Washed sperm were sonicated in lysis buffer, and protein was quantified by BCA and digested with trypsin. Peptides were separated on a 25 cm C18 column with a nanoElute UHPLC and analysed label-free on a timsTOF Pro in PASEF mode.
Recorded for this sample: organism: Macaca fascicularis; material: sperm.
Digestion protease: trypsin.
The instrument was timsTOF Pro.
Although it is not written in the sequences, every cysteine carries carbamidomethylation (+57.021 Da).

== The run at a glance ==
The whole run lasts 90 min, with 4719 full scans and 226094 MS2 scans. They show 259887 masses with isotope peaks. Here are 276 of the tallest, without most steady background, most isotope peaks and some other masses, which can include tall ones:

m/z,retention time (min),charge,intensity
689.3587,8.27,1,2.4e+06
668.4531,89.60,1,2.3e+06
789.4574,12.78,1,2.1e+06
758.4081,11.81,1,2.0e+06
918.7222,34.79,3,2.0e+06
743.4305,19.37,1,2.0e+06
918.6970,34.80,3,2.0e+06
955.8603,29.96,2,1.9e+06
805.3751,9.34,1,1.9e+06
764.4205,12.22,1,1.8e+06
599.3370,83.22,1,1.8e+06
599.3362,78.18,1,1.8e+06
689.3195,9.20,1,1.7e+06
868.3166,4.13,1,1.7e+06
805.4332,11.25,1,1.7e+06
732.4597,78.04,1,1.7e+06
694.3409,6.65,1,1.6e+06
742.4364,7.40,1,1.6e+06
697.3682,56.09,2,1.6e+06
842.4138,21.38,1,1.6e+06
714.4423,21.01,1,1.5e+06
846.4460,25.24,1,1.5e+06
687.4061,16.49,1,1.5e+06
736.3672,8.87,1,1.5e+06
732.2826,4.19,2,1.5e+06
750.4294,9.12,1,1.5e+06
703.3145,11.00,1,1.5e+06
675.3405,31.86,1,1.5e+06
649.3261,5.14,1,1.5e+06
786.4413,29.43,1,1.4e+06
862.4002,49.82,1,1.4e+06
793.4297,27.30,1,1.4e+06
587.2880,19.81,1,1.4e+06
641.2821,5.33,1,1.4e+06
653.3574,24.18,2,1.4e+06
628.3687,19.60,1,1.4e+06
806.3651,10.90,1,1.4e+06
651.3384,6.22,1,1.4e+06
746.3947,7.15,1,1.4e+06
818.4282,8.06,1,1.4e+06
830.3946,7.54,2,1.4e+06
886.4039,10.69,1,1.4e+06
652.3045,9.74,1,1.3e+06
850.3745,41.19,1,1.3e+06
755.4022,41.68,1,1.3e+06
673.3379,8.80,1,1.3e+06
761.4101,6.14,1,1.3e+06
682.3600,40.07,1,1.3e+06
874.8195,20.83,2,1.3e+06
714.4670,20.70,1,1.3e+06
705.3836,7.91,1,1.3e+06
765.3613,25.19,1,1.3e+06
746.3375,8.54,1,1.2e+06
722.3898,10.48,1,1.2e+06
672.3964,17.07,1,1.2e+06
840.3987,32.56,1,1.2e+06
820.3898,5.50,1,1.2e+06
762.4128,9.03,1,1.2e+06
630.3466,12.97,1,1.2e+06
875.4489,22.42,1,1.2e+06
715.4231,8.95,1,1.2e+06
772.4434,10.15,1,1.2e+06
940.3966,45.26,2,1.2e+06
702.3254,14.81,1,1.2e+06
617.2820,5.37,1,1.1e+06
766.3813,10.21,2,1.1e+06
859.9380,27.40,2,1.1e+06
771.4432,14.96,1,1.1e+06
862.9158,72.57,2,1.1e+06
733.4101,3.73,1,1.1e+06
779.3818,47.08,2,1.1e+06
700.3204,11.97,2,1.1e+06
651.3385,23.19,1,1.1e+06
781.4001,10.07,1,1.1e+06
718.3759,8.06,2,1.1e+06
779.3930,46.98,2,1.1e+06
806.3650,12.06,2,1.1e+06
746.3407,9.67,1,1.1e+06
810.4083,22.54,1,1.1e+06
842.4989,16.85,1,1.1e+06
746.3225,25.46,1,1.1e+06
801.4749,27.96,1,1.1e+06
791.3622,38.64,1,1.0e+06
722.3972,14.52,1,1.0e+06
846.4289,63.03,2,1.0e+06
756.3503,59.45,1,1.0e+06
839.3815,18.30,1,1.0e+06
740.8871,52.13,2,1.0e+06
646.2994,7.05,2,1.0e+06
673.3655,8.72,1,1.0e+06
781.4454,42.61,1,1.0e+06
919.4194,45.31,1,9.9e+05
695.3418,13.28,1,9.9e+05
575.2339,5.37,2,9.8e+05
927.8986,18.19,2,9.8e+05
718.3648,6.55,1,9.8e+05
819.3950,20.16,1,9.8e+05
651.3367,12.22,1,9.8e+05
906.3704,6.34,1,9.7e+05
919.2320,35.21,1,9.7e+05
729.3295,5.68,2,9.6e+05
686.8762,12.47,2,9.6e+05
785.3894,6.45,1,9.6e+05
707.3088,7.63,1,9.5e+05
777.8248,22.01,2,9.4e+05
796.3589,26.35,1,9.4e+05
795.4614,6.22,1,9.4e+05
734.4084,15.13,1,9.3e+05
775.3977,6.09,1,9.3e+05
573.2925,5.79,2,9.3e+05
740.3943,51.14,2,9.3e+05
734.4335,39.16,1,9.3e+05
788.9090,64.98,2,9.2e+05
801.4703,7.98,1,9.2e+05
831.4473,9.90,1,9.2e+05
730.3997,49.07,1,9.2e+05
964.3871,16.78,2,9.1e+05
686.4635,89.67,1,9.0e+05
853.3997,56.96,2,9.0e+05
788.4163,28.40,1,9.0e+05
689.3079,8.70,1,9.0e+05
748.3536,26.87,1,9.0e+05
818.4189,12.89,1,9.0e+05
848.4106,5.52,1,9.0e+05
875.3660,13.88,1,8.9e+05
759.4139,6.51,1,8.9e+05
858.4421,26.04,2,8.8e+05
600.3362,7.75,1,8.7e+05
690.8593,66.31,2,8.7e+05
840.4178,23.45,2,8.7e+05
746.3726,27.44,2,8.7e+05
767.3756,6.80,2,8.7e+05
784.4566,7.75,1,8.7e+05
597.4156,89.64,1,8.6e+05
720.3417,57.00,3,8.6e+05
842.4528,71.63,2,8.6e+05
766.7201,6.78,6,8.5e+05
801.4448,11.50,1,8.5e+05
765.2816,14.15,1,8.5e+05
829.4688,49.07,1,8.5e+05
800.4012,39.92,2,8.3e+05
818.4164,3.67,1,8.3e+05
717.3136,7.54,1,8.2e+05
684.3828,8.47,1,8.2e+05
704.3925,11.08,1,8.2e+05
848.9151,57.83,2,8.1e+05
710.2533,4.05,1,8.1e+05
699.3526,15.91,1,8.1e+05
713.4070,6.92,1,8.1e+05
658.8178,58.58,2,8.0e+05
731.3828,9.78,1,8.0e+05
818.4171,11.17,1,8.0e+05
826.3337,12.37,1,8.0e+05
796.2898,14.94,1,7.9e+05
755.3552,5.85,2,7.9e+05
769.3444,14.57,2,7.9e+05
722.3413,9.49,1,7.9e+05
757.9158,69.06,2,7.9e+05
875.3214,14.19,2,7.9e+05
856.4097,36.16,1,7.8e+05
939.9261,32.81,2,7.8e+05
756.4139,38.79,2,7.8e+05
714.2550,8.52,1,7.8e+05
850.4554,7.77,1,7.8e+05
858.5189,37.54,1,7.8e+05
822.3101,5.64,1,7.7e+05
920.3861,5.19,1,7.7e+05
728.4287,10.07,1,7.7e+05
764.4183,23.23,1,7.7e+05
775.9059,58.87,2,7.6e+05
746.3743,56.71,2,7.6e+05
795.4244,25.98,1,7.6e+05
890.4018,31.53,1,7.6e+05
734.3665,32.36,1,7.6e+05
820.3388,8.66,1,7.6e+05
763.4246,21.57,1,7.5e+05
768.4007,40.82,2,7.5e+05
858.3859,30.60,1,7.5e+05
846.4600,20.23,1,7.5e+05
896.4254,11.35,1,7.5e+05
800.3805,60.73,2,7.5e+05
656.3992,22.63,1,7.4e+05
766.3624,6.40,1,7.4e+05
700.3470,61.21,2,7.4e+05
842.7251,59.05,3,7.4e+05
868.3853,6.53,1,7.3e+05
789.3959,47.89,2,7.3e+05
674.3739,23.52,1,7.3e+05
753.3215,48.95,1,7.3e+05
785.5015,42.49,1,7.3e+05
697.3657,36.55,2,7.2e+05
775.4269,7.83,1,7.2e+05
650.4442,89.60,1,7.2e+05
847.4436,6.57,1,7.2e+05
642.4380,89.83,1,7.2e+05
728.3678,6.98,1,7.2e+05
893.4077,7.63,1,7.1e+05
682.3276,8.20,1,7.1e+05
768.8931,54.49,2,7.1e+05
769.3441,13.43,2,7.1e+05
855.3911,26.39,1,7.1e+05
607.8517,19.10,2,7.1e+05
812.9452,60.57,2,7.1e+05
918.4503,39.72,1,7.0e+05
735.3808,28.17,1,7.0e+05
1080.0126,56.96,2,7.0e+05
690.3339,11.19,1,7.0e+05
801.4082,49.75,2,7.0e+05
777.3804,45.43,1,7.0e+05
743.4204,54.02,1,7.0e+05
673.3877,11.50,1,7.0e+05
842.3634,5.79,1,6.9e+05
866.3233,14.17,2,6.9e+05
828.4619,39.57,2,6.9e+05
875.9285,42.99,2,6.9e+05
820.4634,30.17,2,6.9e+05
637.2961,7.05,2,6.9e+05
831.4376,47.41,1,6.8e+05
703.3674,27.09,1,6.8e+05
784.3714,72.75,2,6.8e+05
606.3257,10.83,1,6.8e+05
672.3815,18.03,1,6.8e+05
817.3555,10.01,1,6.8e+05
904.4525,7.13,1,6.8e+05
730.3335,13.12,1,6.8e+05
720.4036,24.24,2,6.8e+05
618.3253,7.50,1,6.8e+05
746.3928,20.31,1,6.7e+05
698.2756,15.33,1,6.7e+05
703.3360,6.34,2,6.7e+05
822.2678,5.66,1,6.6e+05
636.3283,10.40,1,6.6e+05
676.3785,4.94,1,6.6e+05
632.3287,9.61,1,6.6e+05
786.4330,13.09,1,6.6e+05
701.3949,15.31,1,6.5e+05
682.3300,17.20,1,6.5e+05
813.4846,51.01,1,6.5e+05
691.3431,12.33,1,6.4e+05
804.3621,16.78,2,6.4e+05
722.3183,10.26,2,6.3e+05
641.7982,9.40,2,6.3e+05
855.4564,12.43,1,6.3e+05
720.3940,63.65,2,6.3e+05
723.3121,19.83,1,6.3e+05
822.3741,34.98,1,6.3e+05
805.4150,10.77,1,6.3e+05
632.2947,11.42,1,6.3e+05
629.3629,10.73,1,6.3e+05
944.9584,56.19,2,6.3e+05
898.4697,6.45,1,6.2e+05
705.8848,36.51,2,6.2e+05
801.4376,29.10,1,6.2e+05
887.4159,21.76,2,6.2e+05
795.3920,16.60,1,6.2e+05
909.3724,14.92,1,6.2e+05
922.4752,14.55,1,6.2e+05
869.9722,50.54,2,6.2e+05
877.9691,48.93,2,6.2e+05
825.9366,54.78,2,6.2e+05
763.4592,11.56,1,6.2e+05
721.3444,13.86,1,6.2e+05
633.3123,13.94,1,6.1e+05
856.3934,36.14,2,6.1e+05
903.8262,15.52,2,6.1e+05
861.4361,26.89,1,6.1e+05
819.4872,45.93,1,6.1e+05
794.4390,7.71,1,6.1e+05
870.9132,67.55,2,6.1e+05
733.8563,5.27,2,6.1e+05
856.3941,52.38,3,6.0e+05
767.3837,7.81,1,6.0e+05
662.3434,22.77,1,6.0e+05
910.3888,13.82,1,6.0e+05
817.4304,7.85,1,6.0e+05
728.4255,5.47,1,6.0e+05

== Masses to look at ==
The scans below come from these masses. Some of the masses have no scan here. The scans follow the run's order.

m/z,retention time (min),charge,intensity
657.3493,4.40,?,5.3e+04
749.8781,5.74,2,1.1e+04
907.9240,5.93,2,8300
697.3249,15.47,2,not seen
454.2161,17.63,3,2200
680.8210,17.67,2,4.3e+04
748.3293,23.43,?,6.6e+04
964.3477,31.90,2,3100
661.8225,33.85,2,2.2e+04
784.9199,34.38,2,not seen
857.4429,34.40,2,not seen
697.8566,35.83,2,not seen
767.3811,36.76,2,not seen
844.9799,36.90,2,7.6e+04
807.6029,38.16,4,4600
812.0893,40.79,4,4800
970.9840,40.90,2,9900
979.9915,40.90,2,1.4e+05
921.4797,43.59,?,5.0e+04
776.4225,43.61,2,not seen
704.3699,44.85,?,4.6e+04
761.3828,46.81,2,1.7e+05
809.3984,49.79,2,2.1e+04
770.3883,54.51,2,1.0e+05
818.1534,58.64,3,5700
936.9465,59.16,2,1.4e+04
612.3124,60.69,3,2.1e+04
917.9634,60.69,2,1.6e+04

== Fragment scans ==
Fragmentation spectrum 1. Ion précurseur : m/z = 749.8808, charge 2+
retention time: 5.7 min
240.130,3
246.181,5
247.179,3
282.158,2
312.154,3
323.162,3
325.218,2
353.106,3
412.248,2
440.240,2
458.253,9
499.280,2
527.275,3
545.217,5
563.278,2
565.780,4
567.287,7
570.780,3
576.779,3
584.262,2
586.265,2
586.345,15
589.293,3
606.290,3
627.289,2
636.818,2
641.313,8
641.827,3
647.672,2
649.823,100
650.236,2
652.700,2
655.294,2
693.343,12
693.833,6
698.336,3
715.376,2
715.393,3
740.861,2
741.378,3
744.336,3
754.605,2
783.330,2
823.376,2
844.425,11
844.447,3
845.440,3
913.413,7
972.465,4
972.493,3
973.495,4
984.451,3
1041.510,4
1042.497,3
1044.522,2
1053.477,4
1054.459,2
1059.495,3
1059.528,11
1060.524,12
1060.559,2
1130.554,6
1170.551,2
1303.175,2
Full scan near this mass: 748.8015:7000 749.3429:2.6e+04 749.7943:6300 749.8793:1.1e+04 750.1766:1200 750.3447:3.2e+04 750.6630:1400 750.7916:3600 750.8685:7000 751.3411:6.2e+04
Candidate peptides:
- LSPAASQEEKPDVK [99%]
Annotation:
240.130 → int(PAA)
246.181 → y2
312.154 → int(PDV)
412.248 → a5
440.240 → b5
458.253 → y4
499.280 → a6
527.275 → b6
565.780 → y10^2
584.262 → int(PAASQE)
586.345 → y5
627.289 → b12^2
641.313 → y12-NH3^2
649.823 → y12^2
693.343 → y13^2
715.393 → y6
741.378 → parent-NH3^2
844.447 → y7
913.413 → b9
972.493 → y8
1041.510 → b10
1042.497 → y9-NH3
1059.528 → y9
1060.524 → y9 13C
1130.554 → y10

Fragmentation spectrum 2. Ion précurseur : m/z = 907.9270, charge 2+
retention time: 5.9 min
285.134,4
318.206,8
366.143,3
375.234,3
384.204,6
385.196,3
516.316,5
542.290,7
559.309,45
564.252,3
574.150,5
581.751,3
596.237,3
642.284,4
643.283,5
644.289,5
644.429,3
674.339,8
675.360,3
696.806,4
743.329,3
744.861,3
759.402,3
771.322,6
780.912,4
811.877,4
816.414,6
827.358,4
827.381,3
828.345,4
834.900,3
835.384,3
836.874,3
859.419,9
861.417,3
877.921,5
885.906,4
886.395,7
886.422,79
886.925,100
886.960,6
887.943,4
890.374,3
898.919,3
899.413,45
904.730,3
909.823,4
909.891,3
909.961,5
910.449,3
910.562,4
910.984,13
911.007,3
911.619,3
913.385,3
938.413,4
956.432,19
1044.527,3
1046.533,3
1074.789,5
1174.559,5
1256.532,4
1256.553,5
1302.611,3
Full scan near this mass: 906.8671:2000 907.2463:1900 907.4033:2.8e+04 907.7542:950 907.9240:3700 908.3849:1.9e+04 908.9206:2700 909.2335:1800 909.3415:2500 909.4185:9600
Candidate peptides:
- FHVEEEGKGQDPSGKK[+43.0058] [60%]
- FHVEEEGKGQDPSGK[+43.0058]K [30%]
Annotation (top candidate):
285.134 → b2
318.206 → y2
375.234 → y3
384.204 → b3
542.290 → y5-NH3
559.309 → y5
642.284 → b5
674.339 → y6
743.329 → a6
771.322 → b6
828.345 → b7
859.419 → y8
898.919 → parent-H2O^2
899.413 → parent-NH3^2
938.413 → b8-H2O
956.432 → b8
1044.527 → y10
1256.553 → b11
1302.611 → y12

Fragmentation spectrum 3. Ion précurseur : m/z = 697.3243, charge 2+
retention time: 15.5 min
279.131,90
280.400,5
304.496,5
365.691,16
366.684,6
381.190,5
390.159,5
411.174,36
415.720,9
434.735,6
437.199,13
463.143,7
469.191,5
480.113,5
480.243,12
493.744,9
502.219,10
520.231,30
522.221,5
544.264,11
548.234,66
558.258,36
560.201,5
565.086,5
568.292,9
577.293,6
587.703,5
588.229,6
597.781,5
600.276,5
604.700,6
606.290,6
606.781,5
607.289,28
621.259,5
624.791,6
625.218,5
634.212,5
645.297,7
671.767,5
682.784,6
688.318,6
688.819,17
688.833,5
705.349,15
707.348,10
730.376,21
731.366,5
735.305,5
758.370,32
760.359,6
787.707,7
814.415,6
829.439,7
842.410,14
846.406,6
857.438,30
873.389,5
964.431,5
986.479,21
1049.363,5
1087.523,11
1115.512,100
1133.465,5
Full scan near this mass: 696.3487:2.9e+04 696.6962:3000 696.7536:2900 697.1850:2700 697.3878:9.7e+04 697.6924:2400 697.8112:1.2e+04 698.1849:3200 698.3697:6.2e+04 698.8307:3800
Candidate peptides:
- LCHHPIVEEPY [99%]
Annotation:
279.131 → y2
390.159 → y3-H2O
411.174 → b3
493.744 → b8^2
548.234 → b4
558.258 → b9^2
568.292 → int(PIVEE)
597.781 → b10-H2O^2
606.781 → b10^2
688.318 → parent-H2O^2
688.819 → parent-NH3^2
730.376 → a6
758.370 → b6
829.439 → a7
846.406 → y7
857.438 → b7
986.479 → b8
1087.523 → a9
1115.512 → b9

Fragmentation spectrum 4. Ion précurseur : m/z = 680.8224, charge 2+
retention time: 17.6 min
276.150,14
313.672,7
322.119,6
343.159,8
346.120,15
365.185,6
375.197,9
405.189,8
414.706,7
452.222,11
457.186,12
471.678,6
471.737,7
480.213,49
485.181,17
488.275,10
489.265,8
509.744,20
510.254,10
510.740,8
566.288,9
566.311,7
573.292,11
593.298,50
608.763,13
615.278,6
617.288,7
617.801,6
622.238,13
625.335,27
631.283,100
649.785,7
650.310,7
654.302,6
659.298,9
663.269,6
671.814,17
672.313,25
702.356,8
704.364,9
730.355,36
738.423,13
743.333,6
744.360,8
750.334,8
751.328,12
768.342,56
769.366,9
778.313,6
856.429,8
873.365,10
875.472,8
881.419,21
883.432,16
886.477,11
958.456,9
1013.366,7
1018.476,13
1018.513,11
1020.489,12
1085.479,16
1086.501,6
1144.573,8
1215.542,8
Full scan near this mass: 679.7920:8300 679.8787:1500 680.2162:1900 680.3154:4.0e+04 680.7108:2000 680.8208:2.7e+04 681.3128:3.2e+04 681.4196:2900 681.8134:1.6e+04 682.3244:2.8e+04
Candidate peptides:
- DNIHLHPEEEK [99%]
Annotation:
276.150 → y2
343.159 → b3
365.185 → int(NIH)
405.189 → y3
452.222 → a4
480.213 → b4
485.181 → int(PEEE)
509.744 → y8^2
566.288 → y9^2
593.298 → b5
631.283 → y5
671.814 → parent-H2O^2
672.313 → parent-NH3^2
702.356 → a6
730.355 → b6
750.334 → y6-H2O
751.328 → y6-NH3
768.342 → y6
881.419 → y7
1018.476 → y8
1085.479 → b9

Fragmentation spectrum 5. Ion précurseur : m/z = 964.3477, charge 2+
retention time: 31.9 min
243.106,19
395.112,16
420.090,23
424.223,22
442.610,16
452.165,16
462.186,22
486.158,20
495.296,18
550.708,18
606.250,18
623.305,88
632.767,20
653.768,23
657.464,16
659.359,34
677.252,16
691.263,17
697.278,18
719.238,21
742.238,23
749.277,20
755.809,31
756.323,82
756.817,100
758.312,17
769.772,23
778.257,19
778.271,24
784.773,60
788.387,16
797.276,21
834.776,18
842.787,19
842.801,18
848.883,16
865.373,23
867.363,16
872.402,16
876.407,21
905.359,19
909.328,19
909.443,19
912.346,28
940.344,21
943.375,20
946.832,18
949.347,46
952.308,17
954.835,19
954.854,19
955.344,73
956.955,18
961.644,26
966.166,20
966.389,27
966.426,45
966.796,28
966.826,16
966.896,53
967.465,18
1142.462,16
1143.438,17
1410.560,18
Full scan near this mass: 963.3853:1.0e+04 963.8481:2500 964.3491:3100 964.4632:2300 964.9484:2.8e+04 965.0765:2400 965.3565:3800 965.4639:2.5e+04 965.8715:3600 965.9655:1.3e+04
Candidate peptides: no peptide assigned

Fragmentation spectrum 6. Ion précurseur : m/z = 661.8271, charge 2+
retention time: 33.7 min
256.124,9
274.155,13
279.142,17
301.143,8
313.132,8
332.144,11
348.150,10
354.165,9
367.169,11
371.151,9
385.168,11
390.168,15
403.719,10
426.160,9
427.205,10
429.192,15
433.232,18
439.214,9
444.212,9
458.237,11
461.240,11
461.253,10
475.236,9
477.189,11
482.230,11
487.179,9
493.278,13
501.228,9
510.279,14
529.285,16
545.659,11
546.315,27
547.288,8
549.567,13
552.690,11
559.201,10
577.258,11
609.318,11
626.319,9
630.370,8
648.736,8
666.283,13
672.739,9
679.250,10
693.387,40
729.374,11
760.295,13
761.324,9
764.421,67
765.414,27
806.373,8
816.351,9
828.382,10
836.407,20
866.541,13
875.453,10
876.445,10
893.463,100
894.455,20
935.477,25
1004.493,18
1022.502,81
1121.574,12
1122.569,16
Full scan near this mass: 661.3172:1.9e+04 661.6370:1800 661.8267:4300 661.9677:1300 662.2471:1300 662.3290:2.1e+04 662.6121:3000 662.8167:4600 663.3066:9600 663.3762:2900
Candidate peptides:
- SNVEEAFINTAK [99%]
Annotation:
301.143 → b3
348.150 → int(EAF)
429.192 → int(VEEA)
433.232 → y4
477.189 → int(EEAF)
529.285 → y5-NH3
546.315 → y5
693.387 → y6
764.421 → y7
875.453 → y8-H2O
876.445 → y8-NH3
893.463 → y8
1004.493 → y9-H2O
1022.502 → y9
1121.574 → y10
1122.569 → y10 13C

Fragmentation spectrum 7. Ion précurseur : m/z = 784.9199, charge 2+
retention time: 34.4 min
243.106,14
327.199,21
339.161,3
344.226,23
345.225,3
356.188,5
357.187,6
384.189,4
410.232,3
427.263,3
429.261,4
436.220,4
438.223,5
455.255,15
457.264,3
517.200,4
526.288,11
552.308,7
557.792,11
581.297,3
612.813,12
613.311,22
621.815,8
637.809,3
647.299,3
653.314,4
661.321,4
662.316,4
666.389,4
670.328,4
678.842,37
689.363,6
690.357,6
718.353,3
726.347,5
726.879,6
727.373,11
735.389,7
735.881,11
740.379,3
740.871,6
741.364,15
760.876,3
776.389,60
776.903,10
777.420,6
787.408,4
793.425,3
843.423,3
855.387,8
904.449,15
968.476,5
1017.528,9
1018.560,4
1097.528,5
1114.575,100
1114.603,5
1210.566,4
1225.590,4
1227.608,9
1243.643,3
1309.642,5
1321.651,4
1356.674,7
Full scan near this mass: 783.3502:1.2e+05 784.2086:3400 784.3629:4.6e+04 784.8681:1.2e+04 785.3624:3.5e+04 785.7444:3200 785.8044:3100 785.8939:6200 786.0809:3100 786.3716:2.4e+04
Candidate peptides:
- VLNQPLQSYHELK [99%]
Annotation:
243.106 → int(NQ)
327.199 → b3
356.188 → int(LNQ)
427.263 → a4
438.223 → b4-NH3
455.255 → b4
517.200 → int(SYHE)
526.288 → y4
552.308 → b5
557.792 → y9^2
612.813 → y10-H2O^2
613.311 → y10-NH3^2
621.815 → y10^2
670.328 → y11-NH3^2
678.842 → y11^2
689.363 → y5
726.347 → int(PLQSYH)
726.879 → y12-NH3^2
735.389 → y12^2
776.389 → y6
904.449 → y7
1017.528 → y8
1114.575 → y9
1225.590 → y10-NH3
1309.642 → b11
1356.674 → y11

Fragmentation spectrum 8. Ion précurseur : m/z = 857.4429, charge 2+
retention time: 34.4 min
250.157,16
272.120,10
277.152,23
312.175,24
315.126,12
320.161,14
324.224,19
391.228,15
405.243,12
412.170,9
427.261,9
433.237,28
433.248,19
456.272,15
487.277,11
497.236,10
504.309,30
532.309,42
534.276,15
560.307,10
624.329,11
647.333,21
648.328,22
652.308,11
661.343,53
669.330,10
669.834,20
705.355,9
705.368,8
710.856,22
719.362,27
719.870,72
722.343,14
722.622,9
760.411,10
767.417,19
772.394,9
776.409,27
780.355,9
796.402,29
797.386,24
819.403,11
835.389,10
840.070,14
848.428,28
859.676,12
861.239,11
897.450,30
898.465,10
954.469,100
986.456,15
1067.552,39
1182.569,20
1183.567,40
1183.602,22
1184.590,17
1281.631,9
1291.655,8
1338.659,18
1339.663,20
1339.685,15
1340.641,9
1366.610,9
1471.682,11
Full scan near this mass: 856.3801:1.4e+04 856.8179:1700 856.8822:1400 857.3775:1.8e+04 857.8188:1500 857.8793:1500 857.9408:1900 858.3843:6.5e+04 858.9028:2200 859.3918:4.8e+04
Candidate peptides:
- YLVGVDLGTQENIHR [99%]
Annotation:
272.120 → int(GVD)
277.152 → b2
312.175 → y2
405.243 → a4
433.248 → b4
504.309 → a5
532.309 → b5
534.276 → y9^2
647.333 → b6
669.834 → y12^2
710.856 → y13-NH3^2
719.362 → y13^2
760.411 → b7
796.402 → y6
848.428 → parent-H2O^2
897.450 → y7
954.469 → y8
1067.552 → y9
1182.569 → y10
1281.631 → y11
1338.659 → y12
1339.663 → y12 13C

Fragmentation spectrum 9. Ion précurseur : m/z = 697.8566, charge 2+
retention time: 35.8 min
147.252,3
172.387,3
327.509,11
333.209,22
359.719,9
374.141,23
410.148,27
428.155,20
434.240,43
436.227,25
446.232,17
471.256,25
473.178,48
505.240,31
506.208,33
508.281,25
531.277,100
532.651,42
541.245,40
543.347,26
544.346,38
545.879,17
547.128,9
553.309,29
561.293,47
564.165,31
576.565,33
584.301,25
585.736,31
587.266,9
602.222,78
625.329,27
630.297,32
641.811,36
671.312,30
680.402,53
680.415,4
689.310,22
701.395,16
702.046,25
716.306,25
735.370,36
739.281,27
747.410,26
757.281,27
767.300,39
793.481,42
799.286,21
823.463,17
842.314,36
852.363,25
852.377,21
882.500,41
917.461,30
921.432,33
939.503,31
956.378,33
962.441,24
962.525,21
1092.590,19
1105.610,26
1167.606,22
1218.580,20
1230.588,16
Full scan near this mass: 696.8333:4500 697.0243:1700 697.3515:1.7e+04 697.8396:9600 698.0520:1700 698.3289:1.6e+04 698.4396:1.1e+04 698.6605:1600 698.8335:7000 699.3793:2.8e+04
Candidate peptides:
- LDDEEIHPLSVK [50%]
- other [50%]
Annotation:
333.209 → y3
473.178 → b4
543.347 → y5
602.222 → b5
680.415 → y6
793.481 → y7
852.377 → b7
1230.588 → b11-H2O

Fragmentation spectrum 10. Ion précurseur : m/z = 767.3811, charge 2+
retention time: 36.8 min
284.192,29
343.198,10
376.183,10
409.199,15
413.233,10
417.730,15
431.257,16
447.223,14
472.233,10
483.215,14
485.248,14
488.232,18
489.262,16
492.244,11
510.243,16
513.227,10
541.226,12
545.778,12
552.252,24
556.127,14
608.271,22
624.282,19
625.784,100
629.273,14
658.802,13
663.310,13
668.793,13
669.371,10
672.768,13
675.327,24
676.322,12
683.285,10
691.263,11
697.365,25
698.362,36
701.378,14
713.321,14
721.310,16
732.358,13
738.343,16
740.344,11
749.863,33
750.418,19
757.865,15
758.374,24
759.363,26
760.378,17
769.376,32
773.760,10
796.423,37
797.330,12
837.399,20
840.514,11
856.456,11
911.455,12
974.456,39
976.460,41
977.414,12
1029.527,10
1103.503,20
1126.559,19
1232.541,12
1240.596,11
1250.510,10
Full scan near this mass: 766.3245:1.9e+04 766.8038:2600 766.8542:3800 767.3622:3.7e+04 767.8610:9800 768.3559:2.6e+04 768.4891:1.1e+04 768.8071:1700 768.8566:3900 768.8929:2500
Candidate peptides:
- ALVFEHVNNTDFK [99%]
Annotation:
284.192 → b3
376.183 → int(VFE)
409.199 → y3
431.257 → b4
447.223 → b8-NH3^2
489.262 → int(LVFE)
492.244 → y4-H2O
510.243 → y4
552.252 → y9^2
624.282 → y5
625.784 → y10^2
675.327 → y11^2
697.365 → b6
721.310 → y6-NH3
738.343 → y6
758.374 → parent-H2O^2
796.423 → b7
837.399 → y7
974.456 → y8
1103.503 → y9
1232.541 → y10-H2O
1240.596 → b11

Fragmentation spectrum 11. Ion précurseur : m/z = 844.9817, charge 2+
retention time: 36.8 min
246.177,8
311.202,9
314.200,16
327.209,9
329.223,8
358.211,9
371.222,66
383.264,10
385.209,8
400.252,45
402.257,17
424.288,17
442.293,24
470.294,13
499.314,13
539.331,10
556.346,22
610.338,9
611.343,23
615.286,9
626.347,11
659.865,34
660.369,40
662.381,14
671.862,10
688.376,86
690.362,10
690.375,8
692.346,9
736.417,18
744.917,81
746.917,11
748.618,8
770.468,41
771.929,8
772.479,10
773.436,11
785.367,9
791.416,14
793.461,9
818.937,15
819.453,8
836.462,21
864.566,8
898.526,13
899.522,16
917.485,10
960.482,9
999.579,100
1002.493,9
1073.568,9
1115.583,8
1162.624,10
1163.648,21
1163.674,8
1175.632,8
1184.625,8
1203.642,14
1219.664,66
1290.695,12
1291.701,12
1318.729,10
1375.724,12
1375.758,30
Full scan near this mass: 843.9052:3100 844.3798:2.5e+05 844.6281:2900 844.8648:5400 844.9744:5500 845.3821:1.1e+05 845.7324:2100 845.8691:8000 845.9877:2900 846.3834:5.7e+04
Candidate peptides:
- SLIGVGYTQTLRPGVK [99%]
Annotation:
246.177 → y2
314.200 → b3
371.222 → b4
400.252 → y4
442.293 → a5
470.294 → b5
539.331 → y5-NH3
556.346 → y5
610.338 → y11^2
659.865 → y12^2
660.369 → y12^2 13C
662.381 → a7
688.376 → y13^2
690.375 → b7
736.417 → y14-NH3^2
744.917 → y14^2
770.468 → y7
771.929 → b15^2
791.416 → b8
836.462 → parent-NH3^2
898.526 → y8
999.579 → y9
1002.493 → b10-H2O
1115.583 → b11-H2O
1162.624 → y10
1219.664 → y11
1318.729 → y12
1375.758 → y13

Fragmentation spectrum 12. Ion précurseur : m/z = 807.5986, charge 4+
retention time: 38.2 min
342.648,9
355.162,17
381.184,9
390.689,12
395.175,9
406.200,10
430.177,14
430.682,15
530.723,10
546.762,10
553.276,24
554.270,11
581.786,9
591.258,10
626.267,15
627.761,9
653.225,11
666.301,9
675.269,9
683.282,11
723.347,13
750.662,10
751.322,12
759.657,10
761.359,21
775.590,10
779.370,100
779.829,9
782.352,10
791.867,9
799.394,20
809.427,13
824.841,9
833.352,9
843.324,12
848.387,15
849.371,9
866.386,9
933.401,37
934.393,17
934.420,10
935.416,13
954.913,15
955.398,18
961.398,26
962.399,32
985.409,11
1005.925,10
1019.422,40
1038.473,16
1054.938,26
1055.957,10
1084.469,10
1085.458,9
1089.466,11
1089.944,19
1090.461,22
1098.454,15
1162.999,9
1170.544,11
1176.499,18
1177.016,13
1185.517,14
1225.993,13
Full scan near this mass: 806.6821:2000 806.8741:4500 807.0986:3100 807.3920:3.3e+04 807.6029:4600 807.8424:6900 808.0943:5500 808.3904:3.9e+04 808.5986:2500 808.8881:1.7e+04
Candidate peptides:
- LHCNSACLTNTIHCPEEASVGN[-17.0265]PEGAFMK [40%]
- other [60%]
Annotation:
381.184 → y7-H2O^2
430.177 → y8-NH3^2
430.682 → y8-NH3^2 13C
553.276 → y5
627.761 → b11-H2O^2
683.282 → b6
761.359 → y7-H2O
779.370 → y7
833.352 → b14-NH3^2
843.324 → b7
849.371 → b23^3
933.401 → y9
954.913 → b16^2
1019.422 → b17^2
1054.938 → b18^2
1089.466 → b19-H2O^2
1089.944 → b19-NH3^2
1098.454 → b19^2
1176.499 → b21^2

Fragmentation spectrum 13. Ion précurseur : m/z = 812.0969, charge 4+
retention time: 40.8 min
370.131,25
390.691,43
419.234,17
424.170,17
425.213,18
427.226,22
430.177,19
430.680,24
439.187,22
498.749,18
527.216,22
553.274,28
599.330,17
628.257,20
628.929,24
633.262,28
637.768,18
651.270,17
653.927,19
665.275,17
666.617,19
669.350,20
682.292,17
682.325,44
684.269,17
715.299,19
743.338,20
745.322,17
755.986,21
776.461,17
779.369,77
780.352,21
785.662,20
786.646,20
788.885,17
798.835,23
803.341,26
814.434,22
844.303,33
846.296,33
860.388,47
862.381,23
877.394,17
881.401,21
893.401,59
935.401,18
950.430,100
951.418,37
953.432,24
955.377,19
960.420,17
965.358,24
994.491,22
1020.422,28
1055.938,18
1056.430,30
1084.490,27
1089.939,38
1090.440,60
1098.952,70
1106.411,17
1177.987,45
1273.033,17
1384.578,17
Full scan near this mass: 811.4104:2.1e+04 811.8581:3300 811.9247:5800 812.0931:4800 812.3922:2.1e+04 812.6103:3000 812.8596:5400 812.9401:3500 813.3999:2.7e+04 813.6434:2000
Candidate peptides:
- LHCN[+0.9840]SACLTNTIHCPEEASVGNPEGAFMK [80%]
- other [20%]
Annotation:
425.213 → y3
553.274 → y5
628.257 → b11-H2O^2
633.262 → int(PEGAFM)
682.325 → y6
684.269 → b6
779.369 → y7
844.303 → b7
893.401 → y8
950.430 → y9
1089.939 → b19-H2O^2
1090.440 → b19-NH3^2
1098.952 → b19^2
1273.033 → y23-NH3^2

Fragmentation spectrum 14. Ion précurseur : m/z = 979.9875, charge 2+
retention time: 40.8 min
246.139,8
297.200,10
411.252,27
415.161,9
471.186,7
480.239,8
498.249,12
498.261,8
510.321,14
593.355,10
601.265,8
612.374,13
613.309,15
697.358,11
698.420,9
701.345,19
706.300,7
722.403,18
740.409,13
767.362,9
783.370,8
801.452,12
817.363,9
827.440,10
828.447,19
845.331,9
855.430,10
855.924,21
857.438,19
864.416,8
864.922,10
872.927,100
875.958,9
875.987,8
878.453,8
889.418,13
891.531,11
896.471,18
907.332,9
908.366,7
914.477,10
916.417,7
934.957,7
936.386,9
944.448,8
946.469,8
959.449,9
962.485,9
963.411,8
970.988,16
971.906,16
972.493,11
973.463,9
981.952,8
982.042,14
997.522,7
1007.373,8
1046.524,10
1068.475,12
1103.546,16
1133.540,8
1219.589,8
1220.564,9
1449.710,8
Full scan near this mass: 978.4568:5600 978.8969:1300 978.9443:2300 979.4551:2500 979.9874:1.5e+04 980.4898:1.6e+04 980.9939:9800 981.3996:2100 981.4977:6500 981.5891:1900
Candidate peptides:
- TLPVVTESSTSPYVTSYK [90%]
Annotation:
411.252 → b4
480.239 → y4-H2O
498.261 → y4
510.321 → b5
593.355 → b6-H2O
722.403 → b7-H2O
740.409 → b7
827.440 → b8
857.438 → y7
864.416 → y16-NH3^2
864.922 → y16-NH3^2 13C
872.927 → y16^2
896.471 → b9-H2O
914.477 → b9
944.448 → y8
970.988 → parent-H2O^2
997.522 → b10-H2O
1219.589 → y11

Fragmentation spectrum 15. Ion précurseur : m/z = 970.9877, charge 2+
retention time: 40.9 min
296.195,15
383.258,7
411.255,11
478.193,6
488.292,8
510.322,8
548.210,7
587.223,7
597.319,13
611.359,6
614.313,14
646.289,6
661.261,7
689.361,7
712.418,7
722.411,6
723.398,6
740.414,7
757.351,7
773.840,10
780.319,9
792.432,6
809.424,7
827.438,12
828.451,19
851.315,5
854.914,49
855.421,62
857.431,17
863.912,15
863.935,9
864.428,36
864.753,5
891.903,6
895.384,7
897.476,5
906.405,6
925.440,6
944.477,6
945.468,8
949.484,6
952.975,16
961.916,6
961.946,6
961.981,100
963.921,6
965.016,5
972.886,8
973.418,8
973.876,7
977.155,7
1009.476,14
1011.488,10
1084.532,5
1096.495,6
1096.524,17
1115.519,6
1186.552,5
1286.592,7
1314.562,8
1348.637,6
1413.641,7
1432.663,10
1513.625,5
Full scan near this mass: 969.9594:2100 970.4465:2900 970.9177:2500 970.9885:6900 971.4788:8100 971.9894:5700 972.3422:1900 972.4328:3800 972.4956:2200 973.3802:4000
Against scan 14, the neutral mass is about 18.00 Da lighter. Shared peaks include scan 14's b4, b5, b7, b8 and y7. Moved by the same mass, divided by the ion's charge: that scan's y16^2 to 863.935.
Candidate peptides:
- TLPVVTESST[-18.0106]SPYVTSYK [55%]
- TLPVVTESS[-18.0106]TSPYVTSYK [25%]
- TLPVVTESSTS[-18.0106]PYVTSYK [5%]
- other [15%]
Annotation (top candidate):
296.195 → int(PVV)
411.255 → b4
510.322 → b5
597.319 → y5
611.359 → b6
712.418 → a7
722.411 → b7-H2O
740.414 → b7
757.351 → y14-NH3^2
809.424 → b8-H2O
827.438 → b8
854.914 → y16-H2O^2
855.421 → y16-NH3^2
857.431 → y7
863.935 → y16^2
944.477 → y8
961.981 → parent-H2O^2
1009.476 → y9-H2O
1084.532 → b11
1096.524 → y10-H2O
1413.641 → y13-H2O

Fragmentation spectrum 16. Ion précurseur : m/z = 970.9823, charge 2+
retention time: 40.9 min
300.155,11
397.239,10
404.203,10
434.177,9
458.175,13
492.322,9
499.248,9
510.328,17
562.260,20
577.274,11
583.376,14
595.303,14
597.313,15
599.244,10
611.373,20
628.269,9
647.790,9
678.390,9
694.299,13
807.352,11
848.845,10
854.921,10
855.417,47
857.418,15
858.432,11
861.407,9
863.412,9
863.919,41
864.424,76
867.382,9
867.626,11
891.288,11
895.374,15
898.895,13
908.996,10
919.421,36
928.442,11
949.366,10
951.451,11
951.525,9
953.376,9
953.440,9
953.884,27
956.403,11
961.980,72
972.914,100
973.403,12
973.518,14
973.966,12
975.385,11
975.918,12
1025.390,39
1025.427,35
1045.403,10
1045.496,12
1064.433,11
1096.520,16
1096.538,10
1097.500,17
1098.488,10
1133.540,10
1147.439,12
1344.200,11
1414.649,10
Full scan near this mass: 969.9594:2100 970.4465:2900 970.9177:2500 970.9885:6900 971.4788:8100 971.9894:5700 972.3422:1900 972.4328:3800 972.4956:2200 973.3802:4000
Candidate peptides: none found

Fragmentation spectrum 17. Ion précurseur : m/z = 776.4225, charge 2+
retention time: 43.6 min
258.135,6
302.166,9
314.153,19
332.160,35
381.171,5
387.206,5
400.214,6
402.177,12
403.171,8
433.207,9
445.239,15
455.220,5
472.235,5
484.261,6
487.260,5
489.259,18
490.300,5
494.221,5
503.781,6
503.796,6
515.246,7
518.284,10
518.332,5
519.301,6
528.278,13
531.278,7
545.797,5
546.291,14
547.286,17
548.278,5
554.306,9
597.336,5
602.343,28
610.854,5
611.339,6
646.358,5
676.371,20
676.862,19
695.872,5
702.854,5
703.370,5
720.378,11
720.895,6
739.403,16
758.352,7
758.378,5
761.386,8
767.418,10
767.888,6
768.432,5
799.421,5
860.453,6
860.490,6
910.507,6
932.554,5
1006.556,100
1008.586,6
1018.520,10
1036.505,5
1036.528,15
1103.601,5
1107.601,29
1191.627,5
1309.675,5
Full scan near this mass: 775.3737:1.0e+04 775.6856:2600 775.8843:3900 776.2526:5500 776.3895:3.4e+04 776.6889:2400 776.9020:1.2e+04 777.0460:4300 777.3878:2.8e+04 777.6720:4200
Candidate peptides:
- LSMLTPGIHLQDVK [99%]
Annotation:
314.153 → b3-H2O
332.160 → b3
433.207 → int(SMLT)
445.239 → b4
472.235 → y4-NH3
489.259 → y4
503.781 → y9^2
528.278 → b5-H2O
545.797 → y10-NH3^2
546.291 → b5
554.306 → y10^2
602.343 → y5
646.358 → int(PGIHLQ)
676.371 → y12^2
703.370 → b13^2
739.403 → y6
767.418 → parent-H2O^2
1006.556 → y9
1107.601 → y10

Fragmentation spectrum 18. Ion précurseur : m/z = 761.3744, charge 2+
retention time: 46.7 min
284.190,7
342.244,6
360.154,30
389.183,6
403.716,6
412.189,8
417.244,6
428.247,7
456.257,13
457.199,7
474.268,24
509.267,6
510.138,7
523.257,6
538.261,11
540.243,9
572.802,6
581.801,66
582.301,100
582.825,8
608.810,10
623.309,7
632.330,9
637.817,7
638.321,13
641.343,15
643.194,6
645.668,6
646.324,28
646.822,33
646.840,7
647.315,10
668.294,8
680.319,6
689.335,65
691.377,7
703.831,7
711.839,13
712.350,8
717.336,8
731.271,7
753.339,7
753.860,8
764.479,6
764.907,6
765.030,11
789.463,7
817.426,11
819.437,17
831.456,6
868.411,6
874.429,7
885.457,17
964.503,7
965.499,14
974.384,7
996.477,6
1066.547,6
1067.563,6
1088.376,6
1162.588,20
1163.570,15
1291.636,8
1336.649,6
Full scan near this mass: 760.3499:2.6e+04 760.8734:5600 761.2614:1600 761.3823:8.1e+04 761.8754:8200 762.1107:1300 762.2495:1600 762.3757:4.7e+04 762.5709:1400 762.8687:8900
Candidate peptides:
- VMEPTFKPWQMK [99%]
Annotation:
360.154 → b3
389.183 → y3-NH3
474.268 → int(PTFK)
540.243 → b5-H2O
572.802 → y9-H2O^2
581.801 → y9^2
646.324 → y10^2
646.822 → y10^2 13C
689.335 → y5
711.839 → y11^2
817.426 → y6
964.503 → y7
1162.588 → y9
1291.636 → y10

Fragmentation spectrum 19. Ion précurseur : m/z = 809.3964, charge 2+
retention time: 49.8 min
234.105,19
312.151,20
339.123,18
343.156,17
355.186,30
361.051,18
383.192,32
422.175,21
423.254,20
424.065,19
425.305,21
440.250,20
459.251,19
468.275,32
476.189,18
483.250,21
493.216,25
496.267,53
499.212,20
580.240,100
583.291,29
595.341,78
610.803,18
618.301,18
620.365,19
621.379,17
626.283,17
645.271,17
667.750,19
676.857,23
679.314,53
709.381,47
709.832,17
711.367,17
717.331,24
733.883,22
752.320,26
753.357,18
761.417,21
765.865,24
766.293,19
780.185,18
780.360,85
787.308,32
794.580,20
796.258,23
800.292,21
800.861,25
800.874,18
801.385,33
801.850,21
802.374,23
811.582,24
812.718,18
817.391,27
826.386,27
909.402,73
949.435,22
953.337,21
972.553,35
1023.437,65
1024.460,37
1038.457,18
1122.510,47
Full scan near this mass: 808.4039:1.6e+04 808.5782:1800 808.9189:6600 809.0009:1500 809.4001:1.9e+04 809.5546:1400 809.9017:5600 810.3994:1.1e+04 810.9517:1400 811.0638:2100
Candidate peptides:
- IAS[-18.0106]ELVNETVSACSR [50%]
- IASE[-18.0106]LVNETVSACSR [40%]
Annotation (top candidate):
312.151 → int(S[-18.0106]EL)
343.156 → int(VNE)
383.192 → b4
422.175 → y3
468.275 → a5
476.189 → y4-NH3
493.216 → y4
496.267 → b5
580.240 → y5
595.341 → b6
618.301 → y11^2
679.314 → y6
709.381 → b7
717.331 → y13^2
780.360 → y7
800.874 → parent-NH3^2
909.402 → y8
1023.437 → y9
1122.510 → y10

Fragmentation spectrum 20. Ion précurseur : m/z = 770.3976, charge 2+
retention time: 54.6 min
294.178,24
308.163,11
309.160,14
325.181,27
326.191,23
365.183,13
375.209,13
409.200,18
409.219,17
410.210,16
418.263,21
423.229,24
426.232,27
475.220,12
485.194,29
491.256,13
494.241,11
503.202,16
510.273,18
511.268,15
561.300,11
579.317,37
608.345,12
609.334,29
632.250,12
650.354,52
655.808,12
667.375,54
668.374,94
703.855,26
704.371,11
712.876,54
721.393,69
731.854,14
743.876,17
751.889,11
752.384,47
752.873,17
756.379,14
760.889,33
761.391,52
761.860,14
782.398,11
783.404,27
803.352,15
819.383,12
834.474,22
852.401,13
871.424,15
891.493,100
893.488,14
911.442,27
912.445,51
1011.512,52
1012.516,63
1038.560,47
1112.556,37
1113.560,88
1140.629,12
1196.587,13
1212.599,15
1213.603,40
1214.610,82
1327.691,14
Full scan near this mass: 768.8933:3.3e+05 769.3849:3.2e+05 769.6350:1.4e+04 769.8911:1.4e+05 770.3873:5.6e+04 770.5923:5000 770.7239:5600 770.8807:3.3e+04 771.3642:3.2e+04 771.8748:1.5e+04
Candidate peptides: no reliable match

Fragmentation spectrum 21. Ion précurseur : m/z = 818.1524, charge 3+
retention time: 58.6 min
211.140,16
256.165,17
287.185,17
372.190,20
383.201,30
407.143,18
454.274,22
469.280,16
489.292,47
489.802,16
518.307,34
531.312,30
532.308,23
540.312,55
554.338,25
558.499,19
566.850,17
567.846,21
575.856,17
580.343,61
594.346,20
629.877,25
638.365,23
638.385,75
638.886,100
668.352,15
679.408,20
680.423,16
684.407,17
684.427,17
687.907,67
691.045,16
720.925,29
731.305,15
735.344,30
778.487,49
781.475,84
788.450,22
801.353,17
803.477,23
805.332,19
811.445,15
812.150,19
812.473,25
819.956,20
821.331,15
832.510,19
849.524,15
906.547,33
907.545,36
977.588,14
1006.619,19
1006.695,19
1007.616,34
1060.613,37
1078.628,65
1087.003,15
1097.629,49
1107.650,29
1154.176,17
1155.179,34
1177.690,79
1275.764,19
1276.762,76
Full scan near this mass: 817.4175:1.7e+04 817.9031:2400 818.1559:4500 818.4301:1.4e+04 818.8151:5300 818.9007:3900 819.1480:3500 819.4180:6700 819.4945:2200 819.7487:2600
Candidate peptides:
- AGALRPLVQATVPATPKPPVLDLK [90%]
Annotation:
211.140 → int(PL)
469.280 → b5
489.292 → b10^2
531.312 → b11-NH3^2
554.338 → y10^2
580.343 → b12-H2O^2
629.877 → y12-NH3^2
638.385 → y12^2
638.886 → y12^2 13C
679.408 → y13-NH3^2
684.427 → y6
687.907 → y13^2
778.487 → b8
781.475 → y7
812.150 → parent-H2O^3
812.473 → parent-NH3^3
906.547 → b9
907.545 → b9 13C
977.588 → b10
1006.619 → y9
1060.613 → b11-H2O
1078.628 → b11
1107.650 → y10
1154.176 → y22-NH3^2
1177.690 → b12
1275.764 → y12

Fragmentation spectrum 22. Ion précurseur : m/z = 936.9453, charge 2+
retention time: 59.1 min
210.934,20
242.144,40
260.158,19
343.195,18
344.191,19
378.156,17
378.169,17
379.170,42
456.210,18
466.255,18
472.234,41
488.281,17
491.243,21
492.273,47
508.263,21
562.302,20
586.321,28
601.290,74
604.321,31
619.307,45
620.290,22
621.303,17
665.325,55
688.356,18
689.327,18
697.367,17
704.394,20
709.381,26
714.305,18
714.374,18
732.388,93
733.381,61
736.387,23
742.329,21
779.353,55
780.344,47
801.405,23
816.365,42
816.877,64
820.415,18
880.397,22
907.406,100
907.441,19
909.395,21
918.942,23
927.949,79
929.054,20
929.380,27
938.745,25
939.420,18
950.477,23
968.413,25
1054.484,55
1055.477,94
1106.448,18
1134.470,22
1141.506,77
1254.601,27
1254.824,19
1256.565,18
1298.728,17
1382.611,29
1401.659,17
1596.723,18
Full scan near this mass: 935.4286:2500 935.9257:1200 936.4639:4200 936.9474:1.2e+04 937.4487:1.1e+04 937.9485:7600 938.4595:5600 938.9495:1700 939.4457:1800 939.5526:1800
Candidate peptides:
- LQTEFLSFQDGDFPTK [99%]
Annotation:
242.144 → b2
343.195 → b3
472.234 → b4
491.243 → int(TEFL)
492.273 → y4
601.290 → b5-H2O
619.307 → b5
704.394 → a6
714.374 → b6-H2O
732.388 → b6
779.353 → y7
801.405 → b7-H2O
816.365 → y14^2
880.397 → y15^2
907.406 → y8
927.949 → parent-H2O^2
1054.484 → y9
1141.506 → y10
1254.601 → y11
1401.659 → y12

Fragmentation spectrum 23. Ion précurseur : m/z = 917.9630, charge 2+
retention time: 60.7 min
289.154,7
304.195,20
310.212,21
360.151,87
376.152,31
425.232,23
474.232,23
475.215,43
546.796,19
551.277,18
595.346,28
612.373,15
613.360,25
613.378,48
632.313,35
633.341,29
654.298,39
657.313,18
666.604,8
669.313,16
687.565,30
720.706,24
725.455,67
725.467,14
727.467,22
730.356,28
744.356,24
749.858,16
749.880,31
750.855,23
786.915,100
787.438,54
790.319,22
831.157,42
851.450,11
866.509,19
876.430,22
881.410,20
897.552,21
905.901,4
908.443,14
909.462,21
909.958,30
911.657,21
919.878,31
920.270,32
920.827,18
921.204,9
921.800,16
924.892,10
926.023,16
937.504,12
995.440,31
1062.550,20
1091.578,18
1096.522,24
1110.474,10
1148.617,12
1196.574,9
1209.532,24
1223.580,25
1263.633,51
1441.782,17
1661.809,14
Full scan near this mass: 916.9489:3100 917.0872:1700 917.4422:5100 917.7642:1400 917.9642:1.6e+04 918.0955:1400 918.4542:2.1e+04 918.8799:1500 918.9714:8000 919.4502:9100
Candidate peptides:
- DFPLVDGHNDLPQVLR [99%]
Annotation:
310.212 → int(PLV)
360.151 → b3
425.232 → int(PLVD)
595.346 → y5-NH3
612.373 → y5
632.313 → y11^2
669.313 → b6-H2O
725.467 → y6
744.356 → b7
786.915 → y14^2
851.450 → y15-H2O^2
881.410 → b8
909.462 → parent-NH3^2
909.958 → parent-NH3^2 13C
937.504 → y8-NH3
995.440 → b9
1091.578 → y9
1110.474 → b10
1148.617 → y10
1223.580 → b11
1263.633 → y11

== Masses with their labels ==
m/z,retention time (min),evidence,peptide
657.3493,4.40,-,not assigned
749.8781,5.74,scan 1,LSPAASQEEKPDVK
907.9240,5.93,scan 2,FHVEEEGKGQDPSGKK[+43.0058] (site uncertain)
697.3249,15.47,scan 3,LCHHPIVEEPY
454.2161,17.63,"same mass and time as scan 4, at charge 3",DNIHLHPEEEK
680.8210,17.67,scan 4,DNIHLHPEEEK
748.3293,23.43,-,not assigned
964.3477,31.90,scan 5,not assigned
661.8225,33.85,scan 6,SNVEEAFINTAK
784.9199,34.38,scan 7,VLNQPLQSYHELK
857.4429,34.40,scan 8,YLVGVDLGTQENIHR
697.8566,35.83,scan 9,LDDEEIHPLSVK (uncertain)
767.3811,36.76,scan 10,ALVFEHVNNTDFK
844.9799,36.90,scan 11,SLIGVGYTQTLRPGVK
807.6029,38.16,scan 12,LHCNSACLTNTIHCPEEASVGN[-17.0265]PEGAFMK (only a guess)
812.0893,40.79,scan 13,LHCN[+0.9840]SACLTNTIHCPEEASVGNPEGAFMK (uncertain)
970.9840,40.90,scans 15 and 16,TLPVVTESST[-18.0106]SPYVTSYK (site uncertain)
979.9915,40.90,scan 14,TLPVVTESSTSPYVTSYK
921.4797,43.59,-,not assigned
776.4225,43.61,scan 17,LSMLTPGIHLQDVK
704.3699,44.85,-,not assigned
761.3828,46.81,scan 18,VMEPTFKPWQMK
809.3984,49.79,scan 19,IAS[-18.0106]ELVNETVSACSR (site uncertain)
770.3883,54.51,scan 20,not assigned
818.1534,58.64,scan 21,AGALRPLVQATVPATPKPPVLDLK
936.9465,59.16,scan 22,LQTEFLSFQDGDFPTK
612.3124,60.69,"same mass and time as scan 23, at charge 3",DFPLVDGHNDLPQVLR
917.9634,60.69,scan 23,DFPLVDGHNDLPQVLR